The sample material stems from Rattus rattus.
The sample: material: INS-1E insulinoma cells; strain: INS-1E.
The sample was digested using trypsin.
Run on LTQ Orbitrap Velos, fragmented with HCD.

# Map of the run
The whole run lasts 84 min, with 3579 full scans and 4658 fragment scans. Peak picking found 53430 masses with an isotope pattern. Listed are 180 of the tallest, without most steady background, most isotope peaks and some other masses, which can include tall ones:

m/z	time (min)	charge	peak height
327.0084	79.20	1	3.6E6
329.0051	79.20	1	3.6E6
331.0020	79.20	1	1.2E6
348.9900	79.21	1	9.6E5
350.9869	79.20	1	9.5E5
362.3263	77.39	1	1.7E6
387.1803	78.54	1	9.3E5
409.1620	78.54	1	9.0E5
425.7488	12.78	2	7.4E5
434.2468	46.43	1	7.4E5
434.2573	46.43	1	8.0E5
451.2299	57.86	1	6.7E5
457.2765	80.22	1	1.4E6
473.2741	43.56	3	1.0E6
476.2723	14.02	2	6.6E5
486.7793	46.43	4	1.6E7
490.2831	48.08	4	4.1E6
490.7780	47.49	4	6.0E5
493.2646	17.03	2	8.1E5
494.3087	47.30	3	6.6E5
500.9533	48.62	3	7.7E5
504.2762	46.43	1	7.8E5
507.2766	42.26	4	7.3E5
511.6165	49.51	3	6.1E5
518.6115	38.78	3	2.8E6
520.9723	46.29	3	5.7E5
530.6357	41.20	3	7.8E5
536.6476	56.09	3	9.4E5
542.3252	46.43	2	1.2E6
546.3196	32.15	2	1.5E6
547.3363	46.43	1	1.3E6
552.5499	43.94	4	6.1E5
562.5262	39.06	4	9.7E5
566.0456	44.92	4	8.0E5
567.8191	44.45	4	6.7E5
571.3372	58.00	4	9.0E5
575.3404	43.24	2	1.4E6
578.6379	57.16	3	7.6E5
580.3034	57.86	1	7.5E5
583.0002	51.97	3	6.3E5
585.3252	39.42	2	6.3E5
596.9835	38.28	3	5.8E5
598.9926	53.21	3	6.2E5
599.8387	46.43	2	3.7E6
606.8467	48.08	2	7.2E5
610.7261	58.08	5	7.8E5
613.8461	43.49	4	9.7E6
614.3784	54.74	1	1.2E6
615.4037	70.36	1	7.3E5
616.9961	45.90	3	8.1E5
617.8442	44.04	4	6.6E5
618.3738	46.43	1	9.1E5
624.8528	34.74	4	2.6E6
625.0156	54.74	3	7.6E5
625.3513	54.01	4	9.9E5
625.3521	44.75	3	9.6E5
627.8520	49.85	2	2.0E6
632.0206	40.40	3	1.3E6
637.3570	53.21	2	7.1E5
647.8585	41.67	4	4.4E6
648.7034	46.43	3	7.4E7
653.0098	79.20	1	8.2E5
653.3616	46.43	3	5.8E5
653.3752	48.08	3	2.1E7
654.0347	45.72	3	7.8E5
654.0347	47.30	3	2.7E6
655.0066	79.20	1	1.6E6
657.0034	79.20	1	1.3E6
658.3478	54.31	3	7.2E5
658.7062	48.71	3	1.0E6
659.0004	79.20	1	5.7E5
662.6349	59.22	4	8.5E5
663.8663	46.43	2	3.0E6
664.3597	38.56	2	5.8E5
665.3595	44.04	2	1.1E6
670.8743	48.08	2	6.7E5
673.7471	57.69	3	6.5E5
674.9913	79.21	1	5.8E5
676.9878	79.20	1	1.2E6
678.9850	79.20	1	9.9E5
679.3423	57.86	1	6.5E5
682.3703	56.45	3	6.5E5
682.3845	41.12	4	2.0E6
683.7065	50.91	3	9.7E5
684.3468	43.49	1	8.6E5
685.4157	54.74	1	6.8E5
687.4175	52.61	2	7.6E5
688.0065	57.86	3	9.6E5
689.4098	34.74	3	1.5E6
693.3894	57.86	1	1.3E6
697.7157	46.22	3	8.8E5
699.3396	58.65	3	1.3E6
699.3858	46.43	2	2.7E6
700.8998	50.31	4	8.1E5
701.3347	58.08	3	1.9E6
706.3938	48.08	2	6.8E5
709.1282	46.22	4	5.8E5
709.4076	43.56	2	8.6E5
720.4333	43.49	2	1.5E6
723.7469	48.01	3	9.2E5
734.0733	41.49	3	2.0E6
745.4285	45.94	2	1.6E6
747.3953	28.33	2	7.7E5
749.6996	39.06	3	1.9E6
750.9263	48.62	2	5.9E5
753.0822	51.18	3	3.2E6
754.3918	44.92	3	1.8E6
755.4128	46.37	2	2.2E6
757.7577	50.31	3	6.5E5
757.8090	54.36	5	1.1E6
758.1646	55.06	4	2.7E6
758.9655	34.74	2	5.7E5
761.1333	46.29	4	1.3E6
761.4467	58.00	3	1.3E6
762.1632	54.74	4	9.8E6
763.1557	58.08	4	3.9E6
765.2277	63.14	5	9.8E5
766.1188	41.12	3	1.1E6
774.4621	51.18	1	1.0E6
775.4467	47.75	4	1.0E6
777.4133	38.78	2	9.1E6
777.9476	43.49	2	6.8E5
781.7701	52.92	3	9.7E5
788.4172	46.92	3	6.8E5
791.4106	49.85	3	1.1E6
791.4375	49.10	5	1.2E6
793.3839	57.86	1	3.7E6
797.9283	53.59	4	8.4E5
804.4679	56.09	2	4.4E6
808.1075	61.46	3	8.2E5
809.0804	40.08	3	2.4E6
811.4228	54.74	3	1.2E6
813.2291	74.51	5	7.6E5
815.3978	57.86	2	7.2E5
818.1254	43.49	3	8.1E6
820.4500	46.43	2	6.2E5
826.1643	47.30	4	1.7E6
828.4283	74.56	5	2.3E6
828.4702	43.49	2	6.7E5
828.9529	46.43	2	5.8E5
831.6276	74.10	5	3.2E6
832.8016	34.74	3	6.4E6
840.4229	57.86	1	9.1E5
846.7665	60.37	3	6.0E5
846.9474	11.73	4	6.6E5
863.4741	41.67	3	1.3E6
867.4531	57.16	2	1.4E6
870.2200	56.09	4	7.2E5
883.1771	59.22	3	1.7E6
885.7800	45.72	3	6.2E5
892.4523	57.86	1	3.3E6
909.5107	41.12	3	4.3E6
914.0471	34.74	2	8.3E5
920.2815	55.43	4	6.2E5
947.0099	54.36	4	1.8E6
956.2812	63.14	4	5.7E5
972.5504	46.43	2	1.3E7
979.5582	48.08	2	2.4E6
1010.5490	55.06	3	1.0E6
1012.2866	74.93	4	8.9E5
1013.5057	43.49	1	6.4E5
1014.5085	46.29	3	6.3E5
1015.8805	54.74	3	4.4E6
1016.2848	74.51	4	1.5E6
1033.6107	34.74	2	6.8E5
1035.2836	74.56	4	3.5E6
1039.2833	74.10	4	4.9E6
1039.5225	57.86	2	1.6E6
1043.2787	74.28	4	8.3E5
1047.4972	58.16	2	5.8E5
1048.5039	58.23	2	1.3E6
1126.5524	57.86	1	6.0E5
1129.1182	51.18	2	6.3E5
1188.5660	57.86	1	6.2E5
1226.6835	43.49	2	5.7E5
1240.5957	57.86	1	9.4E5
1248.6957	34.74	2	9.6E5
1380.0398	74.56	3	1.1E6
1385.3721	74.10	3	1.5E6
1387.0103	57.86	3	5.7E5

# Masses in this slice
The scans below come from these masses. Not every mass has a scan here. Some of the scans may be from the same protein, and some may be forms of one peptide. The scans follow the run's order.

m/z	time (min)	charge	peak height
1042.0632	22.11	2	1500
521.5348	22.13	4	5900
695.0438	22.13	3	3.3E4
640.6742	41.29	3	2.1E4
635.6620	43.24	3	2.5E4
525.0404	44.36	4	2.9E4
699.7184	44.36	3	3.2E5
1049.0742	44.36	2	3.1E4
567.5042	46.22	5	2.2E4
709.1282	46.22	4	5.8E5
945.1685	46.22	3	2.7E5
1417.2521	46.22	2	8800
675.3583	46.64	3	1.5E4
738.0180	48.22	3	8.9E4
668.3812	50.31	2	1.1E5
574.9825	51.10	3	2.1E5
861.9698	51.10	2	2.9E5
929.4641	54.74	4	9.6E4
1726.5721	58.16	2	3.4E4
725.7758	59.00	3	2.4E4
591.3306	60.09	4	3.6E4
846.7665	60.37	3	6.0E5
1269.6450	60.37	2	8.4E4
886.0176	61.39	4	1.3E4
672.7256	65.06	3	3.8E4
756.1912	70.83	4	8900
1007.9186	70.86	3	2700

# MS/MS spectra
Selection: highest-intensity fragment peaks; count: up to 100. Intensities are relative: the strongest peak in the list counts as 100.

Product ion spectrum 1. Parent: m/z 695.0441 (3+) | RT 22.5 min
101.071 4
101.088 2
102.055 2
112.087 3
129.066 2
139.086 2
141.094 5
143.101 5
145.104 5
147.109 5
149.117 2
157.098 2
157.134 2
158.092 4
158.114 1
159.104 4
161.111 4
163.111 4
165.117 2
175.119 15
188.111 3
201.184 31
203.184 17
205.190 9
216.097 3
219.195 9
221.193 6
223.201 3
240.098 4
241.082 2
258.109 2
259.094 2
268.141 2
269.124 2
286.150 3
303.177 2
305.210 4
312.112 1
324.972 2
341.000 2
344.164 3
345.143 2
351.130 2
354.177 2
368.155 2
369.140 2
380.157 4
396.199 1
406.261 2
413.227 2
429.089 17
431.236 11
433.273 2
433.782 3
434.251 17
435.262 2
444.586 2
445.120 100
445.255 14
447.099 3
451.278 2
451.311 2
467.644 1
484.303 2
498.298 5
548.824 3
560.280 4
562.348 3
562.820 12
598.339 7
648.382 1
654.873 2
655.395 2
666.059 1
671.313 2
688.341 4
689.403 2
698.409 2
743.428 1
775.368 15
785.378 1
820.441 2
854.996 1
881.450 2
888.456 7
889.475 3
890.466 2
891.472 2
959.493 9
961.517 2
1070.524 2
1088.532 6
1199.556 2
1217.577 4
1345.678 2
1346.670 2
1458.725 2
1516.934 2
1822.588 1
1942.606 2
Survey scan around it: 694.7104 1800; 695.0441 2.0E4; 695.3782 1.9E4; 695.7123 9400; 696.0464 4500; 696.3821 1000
Fragment ions:
y1	175.119
y2	303.177
y3	431.236
y4	560.280
y5	688.341
y6	775.368
y7	888.456
y8	959.493
y9	1088.532
y10	1217.577
b1	434.251
b2^2	433.782
b3^2	498.298
b4^2	562.820
b5^2	598.339
b6^2	654.873
b7^2	698.409
y1-NH3	158.092
y2-NH3	286.150
y3-H2O	413.227
y5-NH3	671.313
y9-H2O	1070.524
y10-H2O	1199.556
b7-H2O^2	689.403
a1	406.261
internal-SQE	345.143
immonium Q	101.071
immonium E	102.055
immonium R-NH3	112.087
cleaved tag	305.210
Rank 1: (+304.21)-EK(+304.21)EEALSQEQQR, 0.99

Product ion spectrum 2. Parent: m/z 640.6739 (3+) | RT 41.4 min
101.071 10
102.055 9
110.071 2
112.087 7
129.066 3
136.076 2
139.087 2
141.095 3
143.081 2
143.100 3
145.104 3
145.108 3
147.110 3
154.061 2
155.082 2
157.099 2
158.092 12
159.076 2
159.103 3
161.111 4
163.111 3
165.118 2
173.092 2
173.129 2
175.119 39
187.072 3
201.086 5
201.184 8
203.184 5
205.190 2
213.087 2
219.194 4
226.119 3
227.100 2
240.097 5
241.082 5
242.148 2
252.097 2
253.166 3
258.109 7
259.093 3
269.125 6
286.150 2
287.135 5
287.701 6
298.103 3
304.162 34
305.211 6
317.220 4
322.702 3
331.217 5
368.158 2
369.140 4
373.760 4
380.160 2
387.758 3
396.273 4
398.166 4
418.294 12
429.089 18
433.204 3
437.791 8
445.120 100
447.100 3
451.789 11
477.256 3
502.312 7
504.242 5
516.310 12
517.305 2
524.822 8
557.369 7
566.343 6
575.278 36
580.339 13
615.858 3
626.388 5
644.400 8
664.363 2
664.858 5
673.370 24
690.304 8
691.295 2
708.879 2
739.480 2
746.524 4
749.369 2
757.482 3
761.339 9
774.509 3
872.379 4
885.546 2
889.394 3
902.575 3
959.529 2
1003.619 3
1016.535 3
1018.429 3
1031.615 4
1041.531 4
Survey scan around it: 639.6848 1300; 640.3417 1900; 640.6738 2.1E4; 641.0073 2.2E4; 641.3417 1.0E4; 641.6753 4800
Fragment ions:
y1	175.119
y2	304.162
y3	433.204
y4	504.242
y5	575.278
y6	690.304
y7	761.339
y8	889.394
y9	1018.429
b1	418.294
b2^2	287.701
b3^2	331.217
b4	774.509
b4^2	387.758
b5	902.575
b5^2	451.789
b6	1031.615
b6^2	516.310
b7^2	580.339
b8^2	615.858
b9^2	673.370
b10^2	708.879
y1-NH3	158.092
y2-H2O	286.150
y2-NH3	287.135
y8-NH3	872.379
b2-NH3	557.369
b3-NH3	644.400
b3-NH3^2	322.702
b4-NH3	757.482
b5-NH3	885.546
b9-H2O^2	664.363
b9-NH3^2	664.858
a4	746.524
a6	1003.619
internal-AA	143.081
internal-AD-CO	159.076
internal-AE-CO	173.092
internal-AD	187.072
internal-AE	201.086
internal-QE-H2O	240.097
internal-EE-H2O	241.082
internal-LQ	242.148
internal-QE	258.109
internal-EE	259.093
immonium Q	101.071
immonium E	102.055
immonium R-NH3	112.087
cleaved tag	305.211
Rank 1: (+304.21)-IRSLQEQADAAEER, 0.99

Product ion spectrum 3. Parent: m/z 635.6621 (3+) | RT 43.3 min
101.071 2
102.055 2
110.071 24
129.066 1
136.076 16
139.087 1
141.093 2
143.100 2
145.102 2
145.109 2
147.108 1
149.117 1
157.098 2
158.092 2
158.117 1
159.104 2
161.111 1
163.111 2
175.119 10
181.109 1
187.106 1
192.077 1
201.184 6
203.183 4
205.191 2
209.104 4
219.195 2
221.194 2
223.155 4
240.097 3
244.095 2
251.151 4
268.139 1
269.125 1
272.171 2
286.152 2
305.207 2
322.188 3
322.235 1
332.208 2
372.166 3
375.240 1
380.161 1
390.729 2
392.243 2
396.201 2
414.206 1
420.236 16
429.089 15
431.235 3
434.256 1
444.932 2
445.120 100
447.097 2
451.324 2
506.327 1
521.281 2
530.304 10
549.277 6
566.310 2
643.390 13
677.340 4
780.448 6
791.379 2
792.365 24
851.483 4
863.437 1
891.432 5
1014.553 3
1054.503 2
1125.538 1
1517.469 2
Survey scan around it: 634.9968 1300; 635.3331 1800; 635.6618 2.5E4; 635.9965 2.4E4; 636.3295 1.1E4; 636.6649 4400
Fragment ions:
y1	175.119
y3	431.235
y4	530.304
y5	643.390
y6	780.448
y6^2	390.729
y7	851.483
y8	1014.553
b1	420.236
b2	549.277
b3	677.340
b4	792.365
b5	891.432
b6	1054.503
b7	1125.538
y1-NH3	158.092
y2-NH3	286.152
y3-NH3	414.206
a1	392.243
a2	521.281
a5	863.437
internal-AH-CO	181.109
internal-AH	209.104
internal-HL-CO	223.155
internal-QD	244.095
internal-HL	251.151
internal-AHL	322.188
internal-YAH	372.166
immonium Q	101.071
immonium E	102.055
immonium H	110.071
immonium Y	136.076
cleaved tag	305.207
Rank 1: (+304.21)-DEQDVYAHLVQQR, 0.99

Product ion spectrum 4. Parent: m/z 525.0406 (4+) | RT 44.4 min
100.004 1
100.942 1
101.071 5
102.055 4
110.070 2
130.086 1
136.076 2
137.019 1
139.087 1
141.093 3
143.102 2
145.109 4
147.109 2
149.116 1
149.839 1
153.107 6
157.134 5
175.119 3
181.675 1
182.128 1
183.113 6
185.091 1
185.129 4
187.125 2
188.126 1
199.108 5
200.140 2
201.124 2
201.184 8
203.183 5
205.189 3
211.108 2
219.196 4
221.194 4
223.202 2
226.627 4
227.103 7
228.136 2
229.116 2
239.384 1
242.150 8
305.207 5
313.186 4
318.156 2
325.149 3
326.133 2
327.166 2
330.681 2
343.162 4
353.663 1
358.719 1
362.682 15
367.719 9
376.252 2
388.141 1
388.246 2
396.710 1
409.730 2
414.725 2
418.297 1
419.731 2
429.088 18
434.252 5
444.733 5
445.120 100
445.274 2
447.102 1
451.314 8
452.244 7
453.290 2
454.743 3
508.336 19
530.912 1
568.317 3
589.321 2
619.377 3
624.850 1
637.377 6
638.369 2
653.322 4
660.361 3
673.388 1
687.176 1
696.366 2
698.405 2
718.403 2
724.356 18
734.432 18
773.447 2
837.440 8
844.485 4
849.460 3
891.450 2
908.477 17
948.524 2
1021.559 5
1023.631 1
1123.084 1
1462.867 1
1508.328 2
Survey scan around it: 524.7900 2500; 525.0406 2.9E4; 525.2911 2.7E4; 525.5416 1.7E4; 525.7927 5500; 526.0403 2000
Fragment ions:
y1	451.314
y2	508.336
y3	637.377
y4	734.432
y4^2	367.719
y5	849.460
y6	948.524
b1	452.244
b3	653.322
b4	724.356
b5	837.440
b6	908.477
b7	1021.559
y3-H2O	619.377
b3-CH4SO	589.321
b4-CH4SO	660.361
b5-CH4SO	773.447
b6-CH4SO	844.485
b6-NH3	891.450
a4	696.366
internal-AIQ	313.186
internal-QVD	343.162
immonium Q	101.071
immonium E	102.055
cleaved tag	305.207
Rank 1: (+304.21)-M(+15.99)SNALAIQVDPEGK(+304.21), 0.99

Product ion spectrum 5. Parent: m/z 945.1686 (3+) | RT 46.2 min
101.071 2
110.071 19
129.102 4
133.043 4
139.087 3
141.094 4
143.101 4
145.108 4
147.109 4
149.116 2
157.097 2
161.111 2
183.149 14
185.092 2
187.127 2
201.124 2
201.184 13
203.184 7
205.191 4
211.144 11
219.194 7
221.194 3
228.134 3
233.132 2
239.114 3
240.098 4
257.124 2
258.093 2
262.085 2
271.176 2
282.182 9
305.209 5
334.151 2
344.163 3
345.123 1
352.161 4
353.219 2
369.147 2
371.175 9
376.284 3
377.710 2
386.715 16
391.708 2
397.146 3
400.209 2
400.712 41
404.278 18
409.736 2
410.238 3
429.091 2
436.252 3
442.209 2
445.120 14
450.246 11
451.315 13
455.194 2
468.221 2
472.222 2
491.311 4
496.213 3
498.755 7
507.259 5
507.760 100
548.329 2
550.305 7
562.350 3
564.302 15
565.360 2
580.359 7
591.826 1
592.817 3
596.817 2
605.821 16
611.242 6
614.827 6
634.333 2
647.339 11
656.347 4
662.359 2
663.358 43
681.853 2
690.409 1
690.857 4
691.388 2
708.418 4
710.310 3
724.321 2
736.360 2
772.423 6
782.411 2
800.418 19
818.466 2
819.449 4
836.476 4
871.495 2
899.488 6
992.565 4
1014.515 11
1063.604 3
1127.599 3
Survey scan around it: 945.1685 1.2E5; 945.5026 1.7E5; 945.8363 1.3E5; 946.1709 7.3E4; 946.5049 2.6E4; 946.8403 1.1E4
Fragment ions:
y1	451.315
y2	580.359
y3	708.418
y4	836.476
y6	992.565
y7	1063.604
b1	404.278
b2	491.311
b3	548.329
b4	663.358
b5	800.418
b5^2	400.712
b6	899.488
b6^2	450.246
b7	1014.515
b7^2	507.760
b8	1127.599
b8^2	564.302
b9^2	614.827
y2-H2O	562.350
y3-H2O	690.409
y3-NH3	691.388
y4-H2O	818.466
y4-NH3	819.449
y4-H2O^2	409.736
b5-H2O	782.411
b5-H2O^2	391.708
b7-H2O^2	498.755
b9-H2O^2	605.821
b10-H2O^2	656.347
b11-H2O^2	736.360
a1	376.284
a5	772.423
a6	871.495
internal-GV-CO	129.102
internal-GV	157.097
internal-PL-CO	183.149
internal-PL	211.144
internal-VQ	228.134
internal-QQ	257.124
internal-C(+57.02)P	258.093
internal-TC(+57.02)	262.085
internal-PLA	282.182
internal-DHV	352.161
internal-PLAA	353.219
internal-C(+57.02)PL	371.175
internal-SGDH	397.146
internal-PLAAG	410.238
internal-C(+57.02)PLA	442.209
internal-TC(+57.02)PL	472.222
immonium Q	101.071
immonium H	110.071
immonium C(cam)	133.043
cleaved tag	305.209
Rank 1: (+304.21)-VSGDHVDLTTC(+57.02)PLAAGVQQEK(+304.21), 0.99

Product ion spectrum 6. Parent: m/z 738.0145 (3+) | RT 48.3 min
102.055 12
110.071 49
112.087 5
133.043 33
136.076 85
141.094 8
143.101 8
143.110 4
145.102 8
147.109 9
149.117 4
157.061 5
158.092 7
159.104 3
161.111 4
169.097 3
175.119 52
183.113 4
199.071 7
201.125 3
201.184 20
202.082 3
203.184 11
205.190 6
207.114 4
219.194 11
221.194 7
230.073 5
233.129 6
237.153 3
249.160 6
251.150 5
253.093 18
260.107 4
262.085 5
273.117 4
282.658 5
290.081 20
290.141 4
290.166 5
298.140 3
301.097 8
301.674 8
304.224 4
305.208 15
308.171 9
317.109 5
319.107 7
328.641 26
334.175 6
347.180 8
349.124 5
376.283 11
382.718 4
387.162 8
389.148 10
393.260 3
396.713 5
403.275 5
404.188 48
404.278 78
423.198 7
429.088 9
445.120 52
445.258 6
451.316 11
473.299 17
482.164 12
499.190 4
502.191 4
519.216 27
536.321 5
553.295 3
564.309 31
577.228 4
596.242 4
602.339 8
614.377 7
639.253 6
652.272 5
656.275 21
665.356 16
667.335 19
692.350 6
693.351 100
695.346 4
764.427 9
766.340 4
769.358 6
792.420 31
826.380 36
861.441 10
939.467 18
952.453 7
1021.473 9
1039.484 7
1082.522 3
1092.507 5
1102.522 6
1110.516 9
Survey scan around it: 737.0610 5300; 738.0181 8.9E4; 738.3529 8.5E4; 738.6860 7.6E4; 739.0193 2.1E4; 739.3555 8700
Fragment ions:
y1	175.119
y2	290.141
y3	404.188
y4	519.216
y4^2	260.107
y5	656.275
y5^2	328.641
y6	769.358
y7	826.380
y8	939.467
y9	1102.522
b1	404.278
b2	564.309
b3	693.351
b4	792.420
b5	952.453
b6	1039.484
b7	1110.516
y1-NH3	158.092
y2-NH3	273.117
y3-NH3	387.162
y4-NH3	502.191
y5-NH3	639.253
b6-H2O	1021.473
b7-H2O	1092.507
a1	376.283
a2	536.321
a3	665.356
a4	764.427
a7	1082.522
internal-DN-CO	202.082
internal-DN	230.073
internal-LH	251.150
internal-HD	253.093
internal-C(+57.02)E-CO	262.085
internal-C(+57.02)E	290.081
internal-C(+57.02)SA-H2O	301.097
internal-GLH	308.171
internal-C(+57.02)SA	319.107
internal-YLG	334.175
internal-C(+57.02)EV	389.148
internal-GLHD	423.198
internal-C(+57.02)SAY	482.164
immonium E	102.055
immonium H	110.071
immonium R-NH3	112.087
immonium C(cam)	133.043
immonium Y	136.076
cleaved tag	305.208
Rank 1: (+304.21)-VC(+57.02)EVC(+57.02)SAYLGLHDNDR, 0.99

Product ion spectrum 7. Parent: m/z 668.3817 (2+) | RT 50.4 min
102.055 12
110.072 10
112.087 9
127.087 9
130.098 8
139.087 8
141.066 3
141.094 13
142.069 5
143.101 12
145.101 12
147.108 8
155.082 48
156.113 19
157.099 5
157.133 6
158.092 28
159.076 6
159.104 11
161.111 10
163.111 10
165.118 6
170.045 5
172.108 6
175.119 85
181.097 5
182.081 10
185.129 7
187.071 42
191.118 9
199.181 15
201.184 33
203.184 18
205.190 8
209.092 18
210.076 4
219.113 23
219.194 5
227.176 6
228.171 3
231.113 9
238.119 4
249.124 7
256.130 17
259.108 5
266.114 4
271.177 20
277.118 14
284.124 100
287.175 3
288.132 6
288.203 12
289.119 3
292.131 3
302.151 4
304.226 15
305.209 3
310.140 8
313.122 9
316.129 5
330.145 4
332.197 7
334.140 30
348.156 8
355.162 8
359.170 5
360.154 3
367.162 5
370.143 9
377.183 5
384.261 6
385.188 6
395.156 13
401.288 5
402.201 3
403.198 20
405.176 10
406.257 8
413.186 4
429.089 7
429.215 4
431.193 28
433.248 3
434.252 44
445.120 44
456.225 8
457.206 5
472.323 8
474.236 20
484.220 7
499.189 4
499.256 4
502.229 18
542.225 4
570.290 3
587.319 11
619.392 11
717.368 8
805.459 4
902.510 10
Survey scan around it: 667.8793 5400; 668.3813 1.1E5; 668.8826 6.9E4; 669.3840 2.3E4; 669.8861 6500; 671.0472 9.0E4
Fragment ions:
y1	175.119
y2	288.203
y3	401.288
y4	472.323
y5	619.392
y7	805.459
y8	902.510
b1	434.252
b4	717.368
y1-NH3	158.092
y2-NH3	271.177
y3-NH3	384.261
a1	406.257
internal-PGE-H2O	266.114
internal-PGE	284.124
internal-GEF-H2O	316.129
internal-EFA-H2O	330.145
internal-FAL	332.197
internal-GEF	334.140
internal-EFA	348.156
internal-GEFA	405.176
internal-PGEF	431.193
internal-PGEFA	502.229
immonium E	102.055
immonium R-NH3	112.087
cleaved tag	305.209
Rank 1: (+304.21)-EPGEFALLR, 0.99

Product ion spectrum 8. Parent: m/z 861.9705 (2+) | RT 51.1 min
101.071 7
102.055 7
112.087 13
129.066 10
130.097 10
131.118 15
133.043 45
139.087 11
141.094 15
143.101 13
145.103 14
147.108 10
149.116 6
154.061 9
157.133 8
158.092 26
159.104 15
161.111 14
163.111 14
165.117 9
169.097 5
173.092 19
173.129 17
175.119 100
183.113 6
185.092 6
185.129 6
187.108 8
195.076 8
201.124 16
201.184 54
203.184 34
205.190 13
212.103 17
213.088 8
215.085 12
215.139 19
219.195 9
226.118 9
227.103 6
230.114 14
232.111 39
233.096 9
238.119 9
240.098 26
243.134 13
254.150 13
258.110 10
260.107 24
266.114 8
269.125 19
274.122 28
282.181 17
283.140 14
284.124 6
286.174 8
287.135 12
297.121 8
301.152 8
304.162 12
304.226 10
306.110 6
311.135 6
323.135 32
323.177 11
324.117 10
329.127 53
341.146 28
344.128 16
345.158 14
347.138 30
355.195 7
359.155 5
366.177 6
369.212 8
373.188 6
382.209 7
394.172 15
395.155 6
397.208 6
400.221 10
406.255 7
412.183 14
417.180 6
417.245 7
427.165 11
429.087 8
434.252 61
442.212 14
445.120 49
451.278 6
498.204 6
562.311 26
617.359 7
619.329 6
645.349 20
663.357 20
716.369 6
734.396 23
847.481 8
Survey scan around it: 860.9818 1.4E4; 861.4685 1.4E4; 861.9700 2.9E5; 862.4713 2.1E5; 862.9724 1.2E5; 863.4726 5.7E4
Fragment ions:
y1	175.119
y2	304.162
y3	417.245
y5	617.359
y11^2	645.349
b1	434.252
b2	562.311
b3	663.357
b4	734.396
b5	847.481
y1-NH3	158.092
y2-NH3	287.135
y3-NH3	400.221
a1	406.255
internal-QTA-H2O	283.140
internal-TAL	286.174
internal-QTA	301.152
internal-C(+57.02)VS-H2O	329.127
internal-ALC(+57.02)	345.158
internal-C(+57.02)VS	347.138
internal-LC(+57.02)V	373.188
immonium Q	101.071
immonium E	102.055
immonium R-NH3	112.087
immonium C(cam)	133.043
Rank 1: (+304.21)-EQTALC(+57.02)VSILER, 0.99

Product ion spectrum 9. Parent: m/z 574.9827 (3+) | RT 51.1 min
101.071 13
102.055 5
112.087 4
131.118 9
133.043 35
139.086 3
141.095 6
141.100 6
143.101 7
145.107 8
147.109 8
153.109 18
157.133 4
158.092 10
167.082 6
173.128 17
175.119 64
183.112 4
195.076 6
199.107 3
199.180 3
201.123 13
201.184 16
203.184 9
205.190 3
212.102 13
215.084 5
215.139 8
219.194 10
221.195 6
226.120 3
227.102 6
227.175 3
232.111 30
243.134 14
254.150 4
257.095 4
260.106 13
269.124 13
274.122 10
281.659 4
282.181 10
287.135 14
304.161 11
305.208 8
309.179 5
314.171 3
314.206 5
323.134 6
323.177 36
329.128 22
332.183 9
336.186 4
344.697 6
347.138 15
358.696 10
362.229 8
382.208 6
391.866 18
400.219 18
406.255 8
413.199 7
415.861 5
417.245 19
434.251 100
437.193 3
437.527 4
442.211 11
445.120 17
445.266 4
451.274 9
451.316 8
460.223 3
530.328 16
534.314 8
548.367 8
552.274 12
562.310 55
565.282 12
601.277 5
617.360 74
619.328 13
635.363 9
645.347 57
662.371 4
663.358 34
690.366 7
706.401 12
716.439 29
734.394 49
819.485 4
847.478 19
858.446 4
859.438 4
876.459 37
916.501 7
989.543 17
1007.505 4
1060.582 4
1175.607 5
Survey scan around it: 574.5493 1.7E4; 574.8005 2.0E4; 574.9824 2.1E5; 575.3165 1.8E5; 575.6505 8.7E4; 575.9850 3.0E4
The same neutral mass as scan 8, at another charge and at about the same time. Shared peaks include that scan's b3, b4, b5, y1, y2, y3, y5 and y11^2.
Fragment ions:
y1	175.119
y2	304.161
y3	417.245
y4	530.328
y5	617.360
y5^2	309.179
y6	716.439
y7	876.459
y8	989.543
y9	1060.582
y11^2	645.347
b1	434.251
b2	562.310
b3	663.358
b4	734.394
b5	847.478
b6	1007.505
y1-NH3	158.092
y2-NH3	287.135
y3-NH3	400.219
y7-H2O	858.446
y7-NH3	859.438
b8-H2O	1175.607
a1	406.255
a2	534.314
a3	635.363
a4	706.401
a5	819.485
internal-SI-CO	173.128
internal-SI-H2O	183.112
internal-IL-CO	199.180
internal-SI	201.123
internal-LE-CO	215.139
internal-IL	227.175
internal-C(+57.02)V-CO	232.111
internal-LE	243.134
internal-C(+57.02)V	260.106
internal-LC(+57.02)	274.122
internal-SIL	314.206
internal-C(+57.02)VS-H2O	329.128
internal-C(+57.02)VS	347.138
internal-LC(+57.02)VS	460.223
immonium Q	101.071
immonium E	102.055
immonium R-NH3	112.087
immonium C(cam)	133.043
cleaved tag	305.208
Rank 1: (+304.21)-EQTALC(+57.02)VSILER, 0.99

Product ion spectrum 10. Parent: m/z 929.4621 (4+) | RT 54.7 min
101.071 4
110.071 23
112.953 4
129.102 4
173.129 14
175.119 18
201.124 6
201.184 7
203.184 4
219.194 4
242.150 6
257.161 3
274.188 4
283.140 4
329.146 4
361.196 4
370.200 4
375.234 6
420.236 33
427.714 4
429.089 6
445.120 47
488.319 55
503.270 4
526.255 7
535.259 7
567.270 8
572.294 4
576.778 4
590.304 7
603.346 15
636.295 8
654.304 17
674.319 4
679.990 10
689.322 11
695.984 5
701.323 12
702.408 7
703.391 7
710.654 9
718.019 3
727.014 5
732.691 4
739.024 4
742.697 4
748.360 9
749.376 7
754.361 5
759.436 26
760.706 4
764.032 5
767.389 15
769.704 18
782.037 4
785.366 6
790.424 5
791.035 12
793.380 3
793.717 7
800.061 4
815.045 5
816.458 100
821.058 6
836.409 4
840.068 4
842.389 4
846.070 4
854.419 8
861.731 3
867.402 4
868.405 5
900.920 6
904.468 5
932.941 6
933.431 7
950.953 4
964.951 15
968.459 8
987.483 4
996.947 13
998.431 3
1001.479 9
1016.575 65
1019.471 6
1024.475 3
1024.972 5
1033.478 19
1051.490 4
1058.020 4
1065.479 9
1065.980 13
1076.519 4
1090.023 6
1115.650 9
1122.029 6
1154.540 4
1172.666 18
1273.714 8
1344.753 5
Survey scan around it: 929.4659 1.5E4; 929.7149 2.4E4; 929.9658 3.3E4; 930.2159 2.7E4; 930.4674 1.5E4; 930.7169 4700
Fragment ions:
y1	175.119
y2	274.188
y3	375.234
y4	488.319
y5	603.346
y6	702.408
y7	759.436
y8	816.458
y10	1016.575
y11	1115.650
y12	1172.666
y13	1273.714
y14	1344.753
b1	420.236
b2	567.270
b3	654.304
b4	767.389
b5	854.419
b6	968.459
b13^2	932.941
b14^2	996.947
b15^2	1065.479
b15^3	710.654
b16^2	1122.029
b16^3	748.360
b17^3	791.035
b20^3	867.402
b27^3	1076.519
y2-NH3	257.161
b2-CH4SO	503.270
b3-CH4SO	590.304
b3-H2O	636.295
b4-CH4SO	703.391
b4-H2O	749.376
b5-CH4SO	790.424
b5-H2O	836.409
b6-CH4SO	904.468
b7-H2O	1051.490
internal-SI-CO	173.129
internal-SI	201.124
internal-LQ	242.150
internal-GGVD	329.146
immonium Q	101.071
immonium H	110.071
b13^2 13C	933.431
b15^2 13C	1065.980
Rank 1: (+304.21)-DM(+15.99)SISNTTM(+15.99)DEFRQHLQATGVSLGGVDLTVR, 0.99

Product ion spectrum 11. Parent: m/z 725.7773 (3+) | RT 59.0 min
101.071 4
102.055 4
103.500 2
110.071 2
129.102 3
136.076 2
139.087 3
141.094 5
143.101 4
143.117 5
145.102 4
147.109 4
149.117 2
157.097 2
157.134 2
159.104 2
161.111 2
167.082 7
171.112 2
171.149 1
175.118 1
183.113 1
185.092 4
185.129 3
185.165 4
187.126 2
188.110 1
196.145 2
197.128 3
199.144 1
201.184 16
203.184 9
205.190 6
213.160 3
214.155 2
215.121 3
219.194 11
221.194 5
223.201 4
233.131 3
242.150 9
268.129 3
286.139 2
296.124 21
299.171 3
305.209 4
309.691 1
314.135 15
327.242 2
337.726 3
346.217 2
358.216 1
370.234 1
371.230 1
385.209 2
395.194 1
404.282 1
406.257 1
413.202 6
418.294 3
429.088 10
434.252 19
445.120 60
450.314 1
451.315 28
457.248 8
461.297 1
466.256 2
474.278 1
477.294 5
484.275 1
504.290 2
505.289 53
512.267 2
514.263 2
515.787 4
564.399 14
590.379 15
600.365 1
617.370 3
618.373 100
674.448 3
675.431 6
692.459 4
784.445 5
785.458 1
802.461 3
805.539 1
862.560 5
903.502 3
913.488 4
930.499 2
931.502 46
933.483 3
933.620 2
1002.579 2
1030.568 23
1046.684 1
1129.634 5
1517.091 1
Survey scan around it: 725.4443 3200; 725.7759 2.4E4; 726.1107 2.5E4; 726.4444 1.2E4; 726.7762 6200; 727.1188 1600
Fragment ions:
y1	451.315
y2	564.399
y3	692.459
y4	805.539
y5	862.560
y7	1046.684
b1	434.252
b2	505.289
b3	618.373
b5	802.461
b6	931.502
b7	1030.568
b8	1129.634
y3-H2O	674.448
y3-NH3	675.431
b3-H2O	600.365
b5-H2O	784.445
b6-H2O	913.488
a1	406.257
a2	477.294
a3	590.379
a6	903.502
a7	1002.579
internal-GI-CO	143.117
internal-PS-CO	157.097
internal-AI-CO	157.134
internal-PS-H2O	167.082
internal-GI	171.112
internal-VV-CO	171.149
internal-PS	185.092
internal-AI	185.129
internal-VL-CO	185.165
internal-VV	199.144
internal-VL	213.160
internal-IQ-CO	214.155
internal-IQ	242.150
internal-PSE-H2O	296.124
internal-GIQ	299.171
internal-PSE	314.135
internal-PSEV	413.202
internal-PSEVV	512.267
immonium Q	101.071
immonium E	102.055
cleaved tag	305.209
b5-H2O 13C	785.458
Rank 1: (+304.21)-EAIPSEVVLAGIQLK(+304.21), 0.99

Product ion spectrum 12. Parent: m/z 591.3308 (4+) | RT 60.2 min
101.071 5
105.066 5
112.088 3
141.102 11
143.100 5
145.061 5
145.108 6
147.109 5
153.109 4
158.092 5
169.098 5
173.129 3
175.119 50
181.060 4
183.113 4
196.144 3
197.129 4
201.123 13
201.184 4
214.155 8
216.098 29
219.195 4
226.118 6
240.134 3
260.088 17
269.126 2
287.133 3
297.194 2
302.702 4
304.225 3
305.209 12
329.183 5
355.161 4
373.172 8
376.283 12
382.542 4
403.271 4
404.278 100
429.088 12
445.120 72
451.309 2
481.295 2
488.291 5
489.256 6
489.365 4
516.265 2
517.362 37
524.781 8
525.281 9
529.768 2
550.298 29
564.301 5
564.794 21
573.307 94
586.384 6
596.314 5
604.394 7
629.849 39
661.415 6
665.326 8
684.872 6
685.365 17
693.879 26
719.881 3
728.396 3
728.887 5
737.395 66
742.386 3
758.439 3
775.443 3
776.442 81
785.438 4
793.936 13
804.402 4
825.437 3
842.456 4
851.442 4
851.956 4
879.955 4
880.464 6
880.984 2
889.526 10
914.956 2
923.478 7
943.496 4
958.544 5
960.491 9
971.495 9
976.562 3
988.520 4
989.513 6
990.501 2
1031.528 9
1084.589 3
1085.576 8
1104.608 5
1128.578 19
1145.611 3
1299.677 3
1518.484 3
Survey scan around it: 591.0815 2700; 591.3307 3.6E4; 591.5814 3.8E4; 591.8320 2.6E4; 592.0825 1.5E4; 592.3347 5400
Fragment ions:
y1	175.119
y4	550.298
y5	665.326
y8^2	489.256
y9^2	524.781
y10	1145.611
y10^2	573.307
y10^3	382.542
y11^2	629.849
y12^2	693.879
y13^2	737.395
y14^2	793.936
y15^2	851.442
y16^2	879.955
y17^2	923.478
b1	404.278
b2	517.362
b3	604.394
b4	661.415
b5	776.442
b6	889.526
b7	976.562
b8	1104.608
y1-NH3	158.092
y2-NH3	287.133
y6-NH3	804.402
y8-NH3	960.491
y9-NH3	1031.528
y9-NH3^2	516.265
y10-NH3	1128.578
y10-H2O^2	564.301
y10-NH3^2	564.794
y12-H2O^2	684.872
y12-NH3^2	685.365
y13-H2O^2	728.396
y13-NH3^2	728.887
y14-NH3^2	785.438
y15-H2O^2	842.456
y17-NH3^2	914.956
y18-NH3^2	971.495
b3-H2O	586.384
b5-H2O	758.439
b7-H2O	958.544
b18-H2O^2	1085.576
a1	376.283
a2	489.365
internal-PA-CO	141.102
internal-SG	145.061
internal-PA	169.098
internal-LS-CO	173.129
internal-LS-H2O	183.113
internal-LS	201.123
internal-SQ	216.098
internal-PAG	226.118
internal-SGD	260.088
internal-LSQ	329.183
internal-LSGD	373.172
internal-PAGVR	481.295
internal-PAGVRD	596.314
immonium Q	101.071
immonium R-NH3	112.088
cleaved tag	305.209
y9^2 13C	525.281
y15^2 13C	851.956
y16^2 13C	880.464
Rank 1: (+304.21)-VLSGDLSQLPAGVRDFVER, 0.99

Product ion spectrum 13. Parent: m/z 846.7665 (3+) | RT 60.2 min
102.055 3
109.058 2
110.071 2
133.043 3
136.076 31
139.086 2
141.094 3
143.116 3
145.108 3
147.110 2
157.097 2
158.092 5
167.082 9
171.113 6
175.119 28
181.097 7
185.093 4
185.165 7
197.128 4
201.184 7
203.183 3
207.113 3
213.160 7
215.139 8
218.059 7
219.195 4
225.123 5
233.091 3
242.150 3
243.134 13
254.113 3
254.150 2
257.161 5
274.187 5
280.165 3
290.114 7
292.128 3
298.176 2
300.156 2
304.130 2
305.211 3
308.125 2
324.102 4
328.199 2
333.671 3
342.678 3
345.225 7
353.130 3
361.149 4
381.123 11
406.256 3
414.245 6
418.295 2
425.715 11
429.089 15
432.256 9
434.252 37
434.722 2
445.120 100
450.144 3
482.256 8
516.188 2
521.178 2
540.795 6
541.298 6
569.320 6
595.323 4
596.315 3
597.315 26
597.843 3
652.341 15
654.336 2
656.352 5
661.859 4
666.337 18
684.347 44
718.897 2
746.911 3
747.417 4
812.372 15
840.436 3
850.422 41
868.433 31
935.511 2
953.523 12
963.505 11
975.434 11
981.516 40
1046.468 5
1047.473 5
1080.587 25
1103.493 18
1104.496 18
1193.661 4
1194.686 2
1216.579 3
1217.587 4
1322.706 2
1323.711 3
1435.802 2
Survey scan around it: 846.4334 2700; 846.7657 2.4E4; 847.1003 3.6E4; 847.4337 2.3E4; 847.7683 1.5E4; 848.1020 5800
Fragment ions:
y1	175.119
y2	274.187
y3	345.225
y4	432.256
y5	595.323
y6	652.341
y7	812.372
y8	975.434
y9	1046.468
y10	1103.493
y11	1216.579
b1	434.252
b2	597.315
b3	684.347
b5	868.433
b6	981.516
b7	1080.587
b8	1193.661
b9	1322.706
b10	1435.802
y1-NH3	158.092
y2-NH3	257.161
y3-NH3	328.199
y4-H2O	414.245
b3-H2O	666.337
b5-H2O	850.422
b6-H2O	963.505
a1	406.256
a2	569.320
a3	656.352
a5	840.436
a6	953.523
internal-LG-CO	143.116
internal-SP-CO	157.097
internal-SP-H2O	167.082
internal-LG	171.113
internal-SP	185.093
internal-LV-CO	185.165
internal-LV	213.160
internal-LE-CO	215.139
internal-C(+57.02)G	218.059
internal-LE-H2O	225.123
internal-LGA	242.150
internal-LE	243.134
internal-PSL-H2O	280.165
internal-GYS-H2O	290.114
internal-GAY	292.128
internal-PSL	298.176
internal-ELG	300.156
internal-GYS	308.125
internal-YC(+57.02)	324.102
internal-YC(+57.02)G	381.123
immonium E	102.055
immonium C(cam)	133.043
immonium Y	136.076
cleaved tag	305.211
y9 13C	1047.473
y10 13C	1104.496
y11 13C	1217.587
b9 13C	1323.711
Rank 1: (+304.21)-EYSPSLVLELGAYC(+57.02)GYSAVR, 0.99

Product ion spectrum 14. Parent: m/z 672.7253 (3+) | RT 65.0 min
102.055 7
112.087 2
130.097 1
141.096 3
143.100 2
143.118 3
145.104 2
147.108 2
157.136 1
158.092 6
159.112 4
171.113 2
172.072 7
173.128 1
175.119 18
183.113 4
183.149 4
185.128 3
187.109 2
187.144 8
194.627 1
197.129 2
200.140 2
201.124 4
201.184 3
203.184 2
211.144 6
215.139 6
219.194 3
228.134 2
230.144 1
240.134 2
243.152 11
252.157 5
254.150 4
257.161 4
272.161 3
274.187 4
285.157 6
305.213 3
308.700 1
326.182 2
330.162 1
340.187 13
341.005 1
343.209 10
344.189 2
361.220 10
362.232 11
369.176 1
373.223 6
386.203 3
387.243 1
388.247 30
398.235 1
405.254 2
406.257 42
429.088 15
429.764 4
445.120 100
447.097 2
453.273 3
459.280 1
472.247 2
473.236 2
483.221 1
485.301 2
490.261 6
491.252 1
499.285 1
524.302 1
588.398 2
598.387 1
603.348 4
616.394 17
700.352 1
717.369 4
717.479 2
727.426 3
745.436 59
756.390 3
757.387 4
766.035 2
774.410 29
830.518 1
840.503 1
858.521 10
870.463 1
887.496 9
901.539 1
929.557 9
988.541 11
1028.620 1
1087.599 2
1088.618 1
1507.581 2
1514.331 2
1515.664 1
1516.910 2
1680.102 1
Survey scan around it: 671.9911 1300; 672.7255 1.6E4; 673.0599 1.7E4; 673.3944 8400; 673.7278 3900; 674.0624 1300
Fragment ions:
y1	175.119
y2	274.187
y3	361.220
y4	490.261
y5	603.348
y7	774.410
y8	887.496
y9	988.541
y10	1087.599
b1	406.257
b3	616.394
b4	745.436
b5	858.521
b6	929.557
b7	1028.620
y1-NH3	158.092
y2-NH3	257.161
y3-H2O	343.209
y3-NH3	344.189
y4-H2O	472.247
y4-NH3	473.236
y6-NH3	700.352
y7-H2O	756.390
y7-NH3	757.387
y8-NH3	870.463
b2-H2O	485.301
b3-H2O	598.387
b4-H2O	727.426
b5-H2O	840.503
a3	588.398
a5	830.518
internal-AV-CO	143.118
internal-LA-CO	157.136
internal-SV-CO	159.112
internal-AV	171.113
internal-GN	172.072
internal-VT-CO	173.128
internal-VT-H2O	183.113
internal-PL-CO	183.149
internal-LA	185.128
internal-SV	187.109
internal-TL-CO	187.144
internal-TL-H2O	197.129
internal-NL-CO	200.140
internal-VT	201.124
internal-PL	211.144
internal-TL	215.139
internal-NL	228.134
internal-AVT-H2O	254.150
internal-AVT	272.161
internal-LGN	285.157
internal-LES	330.162
internal-PLE	340.187
internal-TLGN	386.203
internal-LGNL	398.235
internal-PLEL	453.273
internal-PLELA	524.302
immonium E	102.055
immonium R-NH3	112.087
cleaved tag	305.213
y10 13C	1088.618
Rank 1: (+304.21)-TPLELAVTLGNLESVR, 0.99

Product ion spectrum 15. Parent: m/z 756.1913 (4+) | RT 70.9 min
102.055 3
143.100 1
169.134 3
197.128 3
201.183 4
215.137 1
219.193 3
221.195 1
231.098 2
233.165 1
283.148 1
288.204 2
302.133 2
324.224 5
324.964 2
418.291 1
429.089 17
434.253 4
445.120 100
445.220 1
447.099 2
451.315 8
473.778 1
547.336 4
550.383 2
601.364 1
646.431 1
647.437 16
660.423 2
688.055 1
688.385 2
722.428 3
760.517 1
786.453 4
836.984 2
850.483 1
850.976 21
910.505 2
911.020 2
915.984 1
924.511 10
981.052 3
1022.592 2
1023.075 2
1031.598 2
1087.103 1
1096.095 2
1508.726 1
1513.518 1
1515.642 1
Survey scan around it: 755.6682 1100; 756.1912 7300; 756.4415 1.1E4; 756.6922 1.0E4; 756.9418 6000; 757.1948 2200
Fragment ions:
y1	451.315
y2	550.383
y3	647.437
y3^2	324.224
y4	760.517
y13^2	911.020
b1	434.253
b2	547.336
b3	660.423
b8^2	601.364
b10^2	722.428
b11^2	786.453
b12^2	850.976
b13^2	924.511
b14^2	981.052
b16^2	1096.095
b13-NH3^2	915.984
b15-NH3^2	1023.075
b16-H2O^2	1087.103
internal-TEA	302.133
immonium E	102.055
Rank 1: (+304.21)-EIITNAVRIEQEFLTEALPVK(+304.21), 0.99

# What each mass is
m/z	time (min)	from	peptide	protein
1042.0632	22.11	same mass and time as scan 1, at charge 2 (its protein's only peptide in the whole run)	(+304.21)-EK(+304.21)EEALSQEQQR	Hip1r (rests on one peptide)
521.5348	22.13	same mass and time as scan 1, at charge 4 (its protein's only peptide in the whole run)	(+304.21)-EK(+304.21)EEALSQEQQR	Hip1r (rests on one peptide)
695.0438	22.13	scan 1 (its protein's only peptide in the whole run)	(+304.21)-EK(+304.21)EEALSQEQQR	Hip1r (rests on one peptide)
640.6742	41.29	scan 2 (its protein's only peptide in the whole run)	(+304.21)-IRSLQEQADAAEER	Tpm1 (or a close relative) (rests on one peptide)
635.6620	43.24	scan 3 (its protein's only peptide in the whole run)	(+304.21)-DEQDVYAHLVQQR	Tap2 (rests on one peptide)
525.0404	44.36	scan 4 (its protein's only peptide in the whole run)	(+304.21)-M(+15.99)SNALAIQVDPEGK(+304.21)	Snw1 (rests on one peptide)
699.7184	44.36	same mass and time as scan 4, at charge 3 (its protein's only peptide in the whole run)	(+304.21)-M(+15.99)SNALAIQVDPEGK(+304.21)	Snw1 (rests on one peptide)
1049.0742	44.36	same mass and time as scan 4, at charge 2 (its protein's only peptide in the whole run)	(+304.21)-M(+15.99)SNALAIQVDPEGK(+304.21)	Snw1 (rests on one peptide)
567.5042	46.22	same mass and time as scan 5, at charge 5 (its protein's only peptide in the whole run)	(+304.21)-VSGDHVDLTTC(+57.02)PLAAGVQQEK(+304.21)	Cst6 (rests on one peptide)
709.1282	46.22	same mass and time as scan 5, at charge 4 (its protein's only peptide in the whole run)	(+304.21)-VSGDHVDLTTC(+57.02)PLAAGVQQEK(+304.21)	Cst6 (rests on one peptide)
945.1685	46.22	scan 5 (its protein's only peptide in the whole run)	(+304.21)-VSGDHVDLTTC(+57.02)PLAAGVQQEK(+304.21)	Cst6 (rests on one peptide)
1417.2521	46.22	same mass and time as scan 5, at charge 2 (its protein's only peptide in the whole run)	(+304.21)-VSGDHVDLTTC(+57.02)PLAAGVQQEK(+304.21)	Cst6 (rests on one peptide)
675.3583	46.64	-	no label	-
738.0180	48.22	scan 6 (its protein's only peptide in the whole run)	(+304.21)-VC(+57.02)EVC(+57.02)SAYLGLHDNDR	Luc7l1 (rests on one peptide)
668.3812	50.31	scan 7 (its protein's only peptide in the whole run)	(+304.21)-EPGEFALLR	B4gat1 (rests on one peptide)
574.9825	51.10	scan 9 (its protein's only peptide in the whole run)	(+304.21)-EQTALC(+57.02)VSILER	Psmd5 (rests on one peptide)
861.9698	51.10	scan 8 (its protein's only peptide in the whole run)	(+304.21)-EQTALC(+57.02)VSILER	Psmd5 (rests on one peptide)
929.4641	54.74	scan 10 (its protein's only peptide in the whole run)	(+304.21)-DM(+15.99)SISNTTM(+15.99)DEFRQHLQATGVSLGGVDLTVR	Cul3 (rests on one peptide)
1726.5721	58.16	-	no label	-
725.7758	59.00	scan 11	(+304.21)-EAIPSEVVLAGIQLK(+304.21)	Crybg3
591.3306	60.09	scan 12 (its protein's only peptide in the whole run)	(+304.21)-VLSGDLSQLPAGVRDFVER	Pck2 (rests on one peptide)
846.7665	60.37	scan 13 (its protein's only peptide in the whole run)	(+304.21)-EYSPSLVLELGAYC(+57.02)GYSAVR	Comt (rests on one peptide)
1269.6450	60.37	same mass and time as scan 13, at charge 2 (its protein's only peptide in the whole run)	(+304.21)-EYSPSLVLELGAYC(+57.02)GYSAVR	Comt (rests on one peptide)
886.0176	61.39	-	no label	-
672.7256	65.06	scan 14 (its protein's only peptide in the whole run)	(+304.21)-TPLELAVTLGNLESVR	Ankrd13d (rests on one peptide)
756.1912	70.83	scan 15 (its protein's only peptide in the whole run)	(+304.21)-EIITNAVRIEQEFLTEALPVK(+304.21)	Rrm2l1 (rests on one peptide)
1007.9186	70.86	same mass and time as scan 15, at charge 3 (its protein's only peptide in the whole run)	(+304.21)-EIITNAVRIEQEFLTEALPVK(+304.21)	Rrm2l1 (rests on one peptide)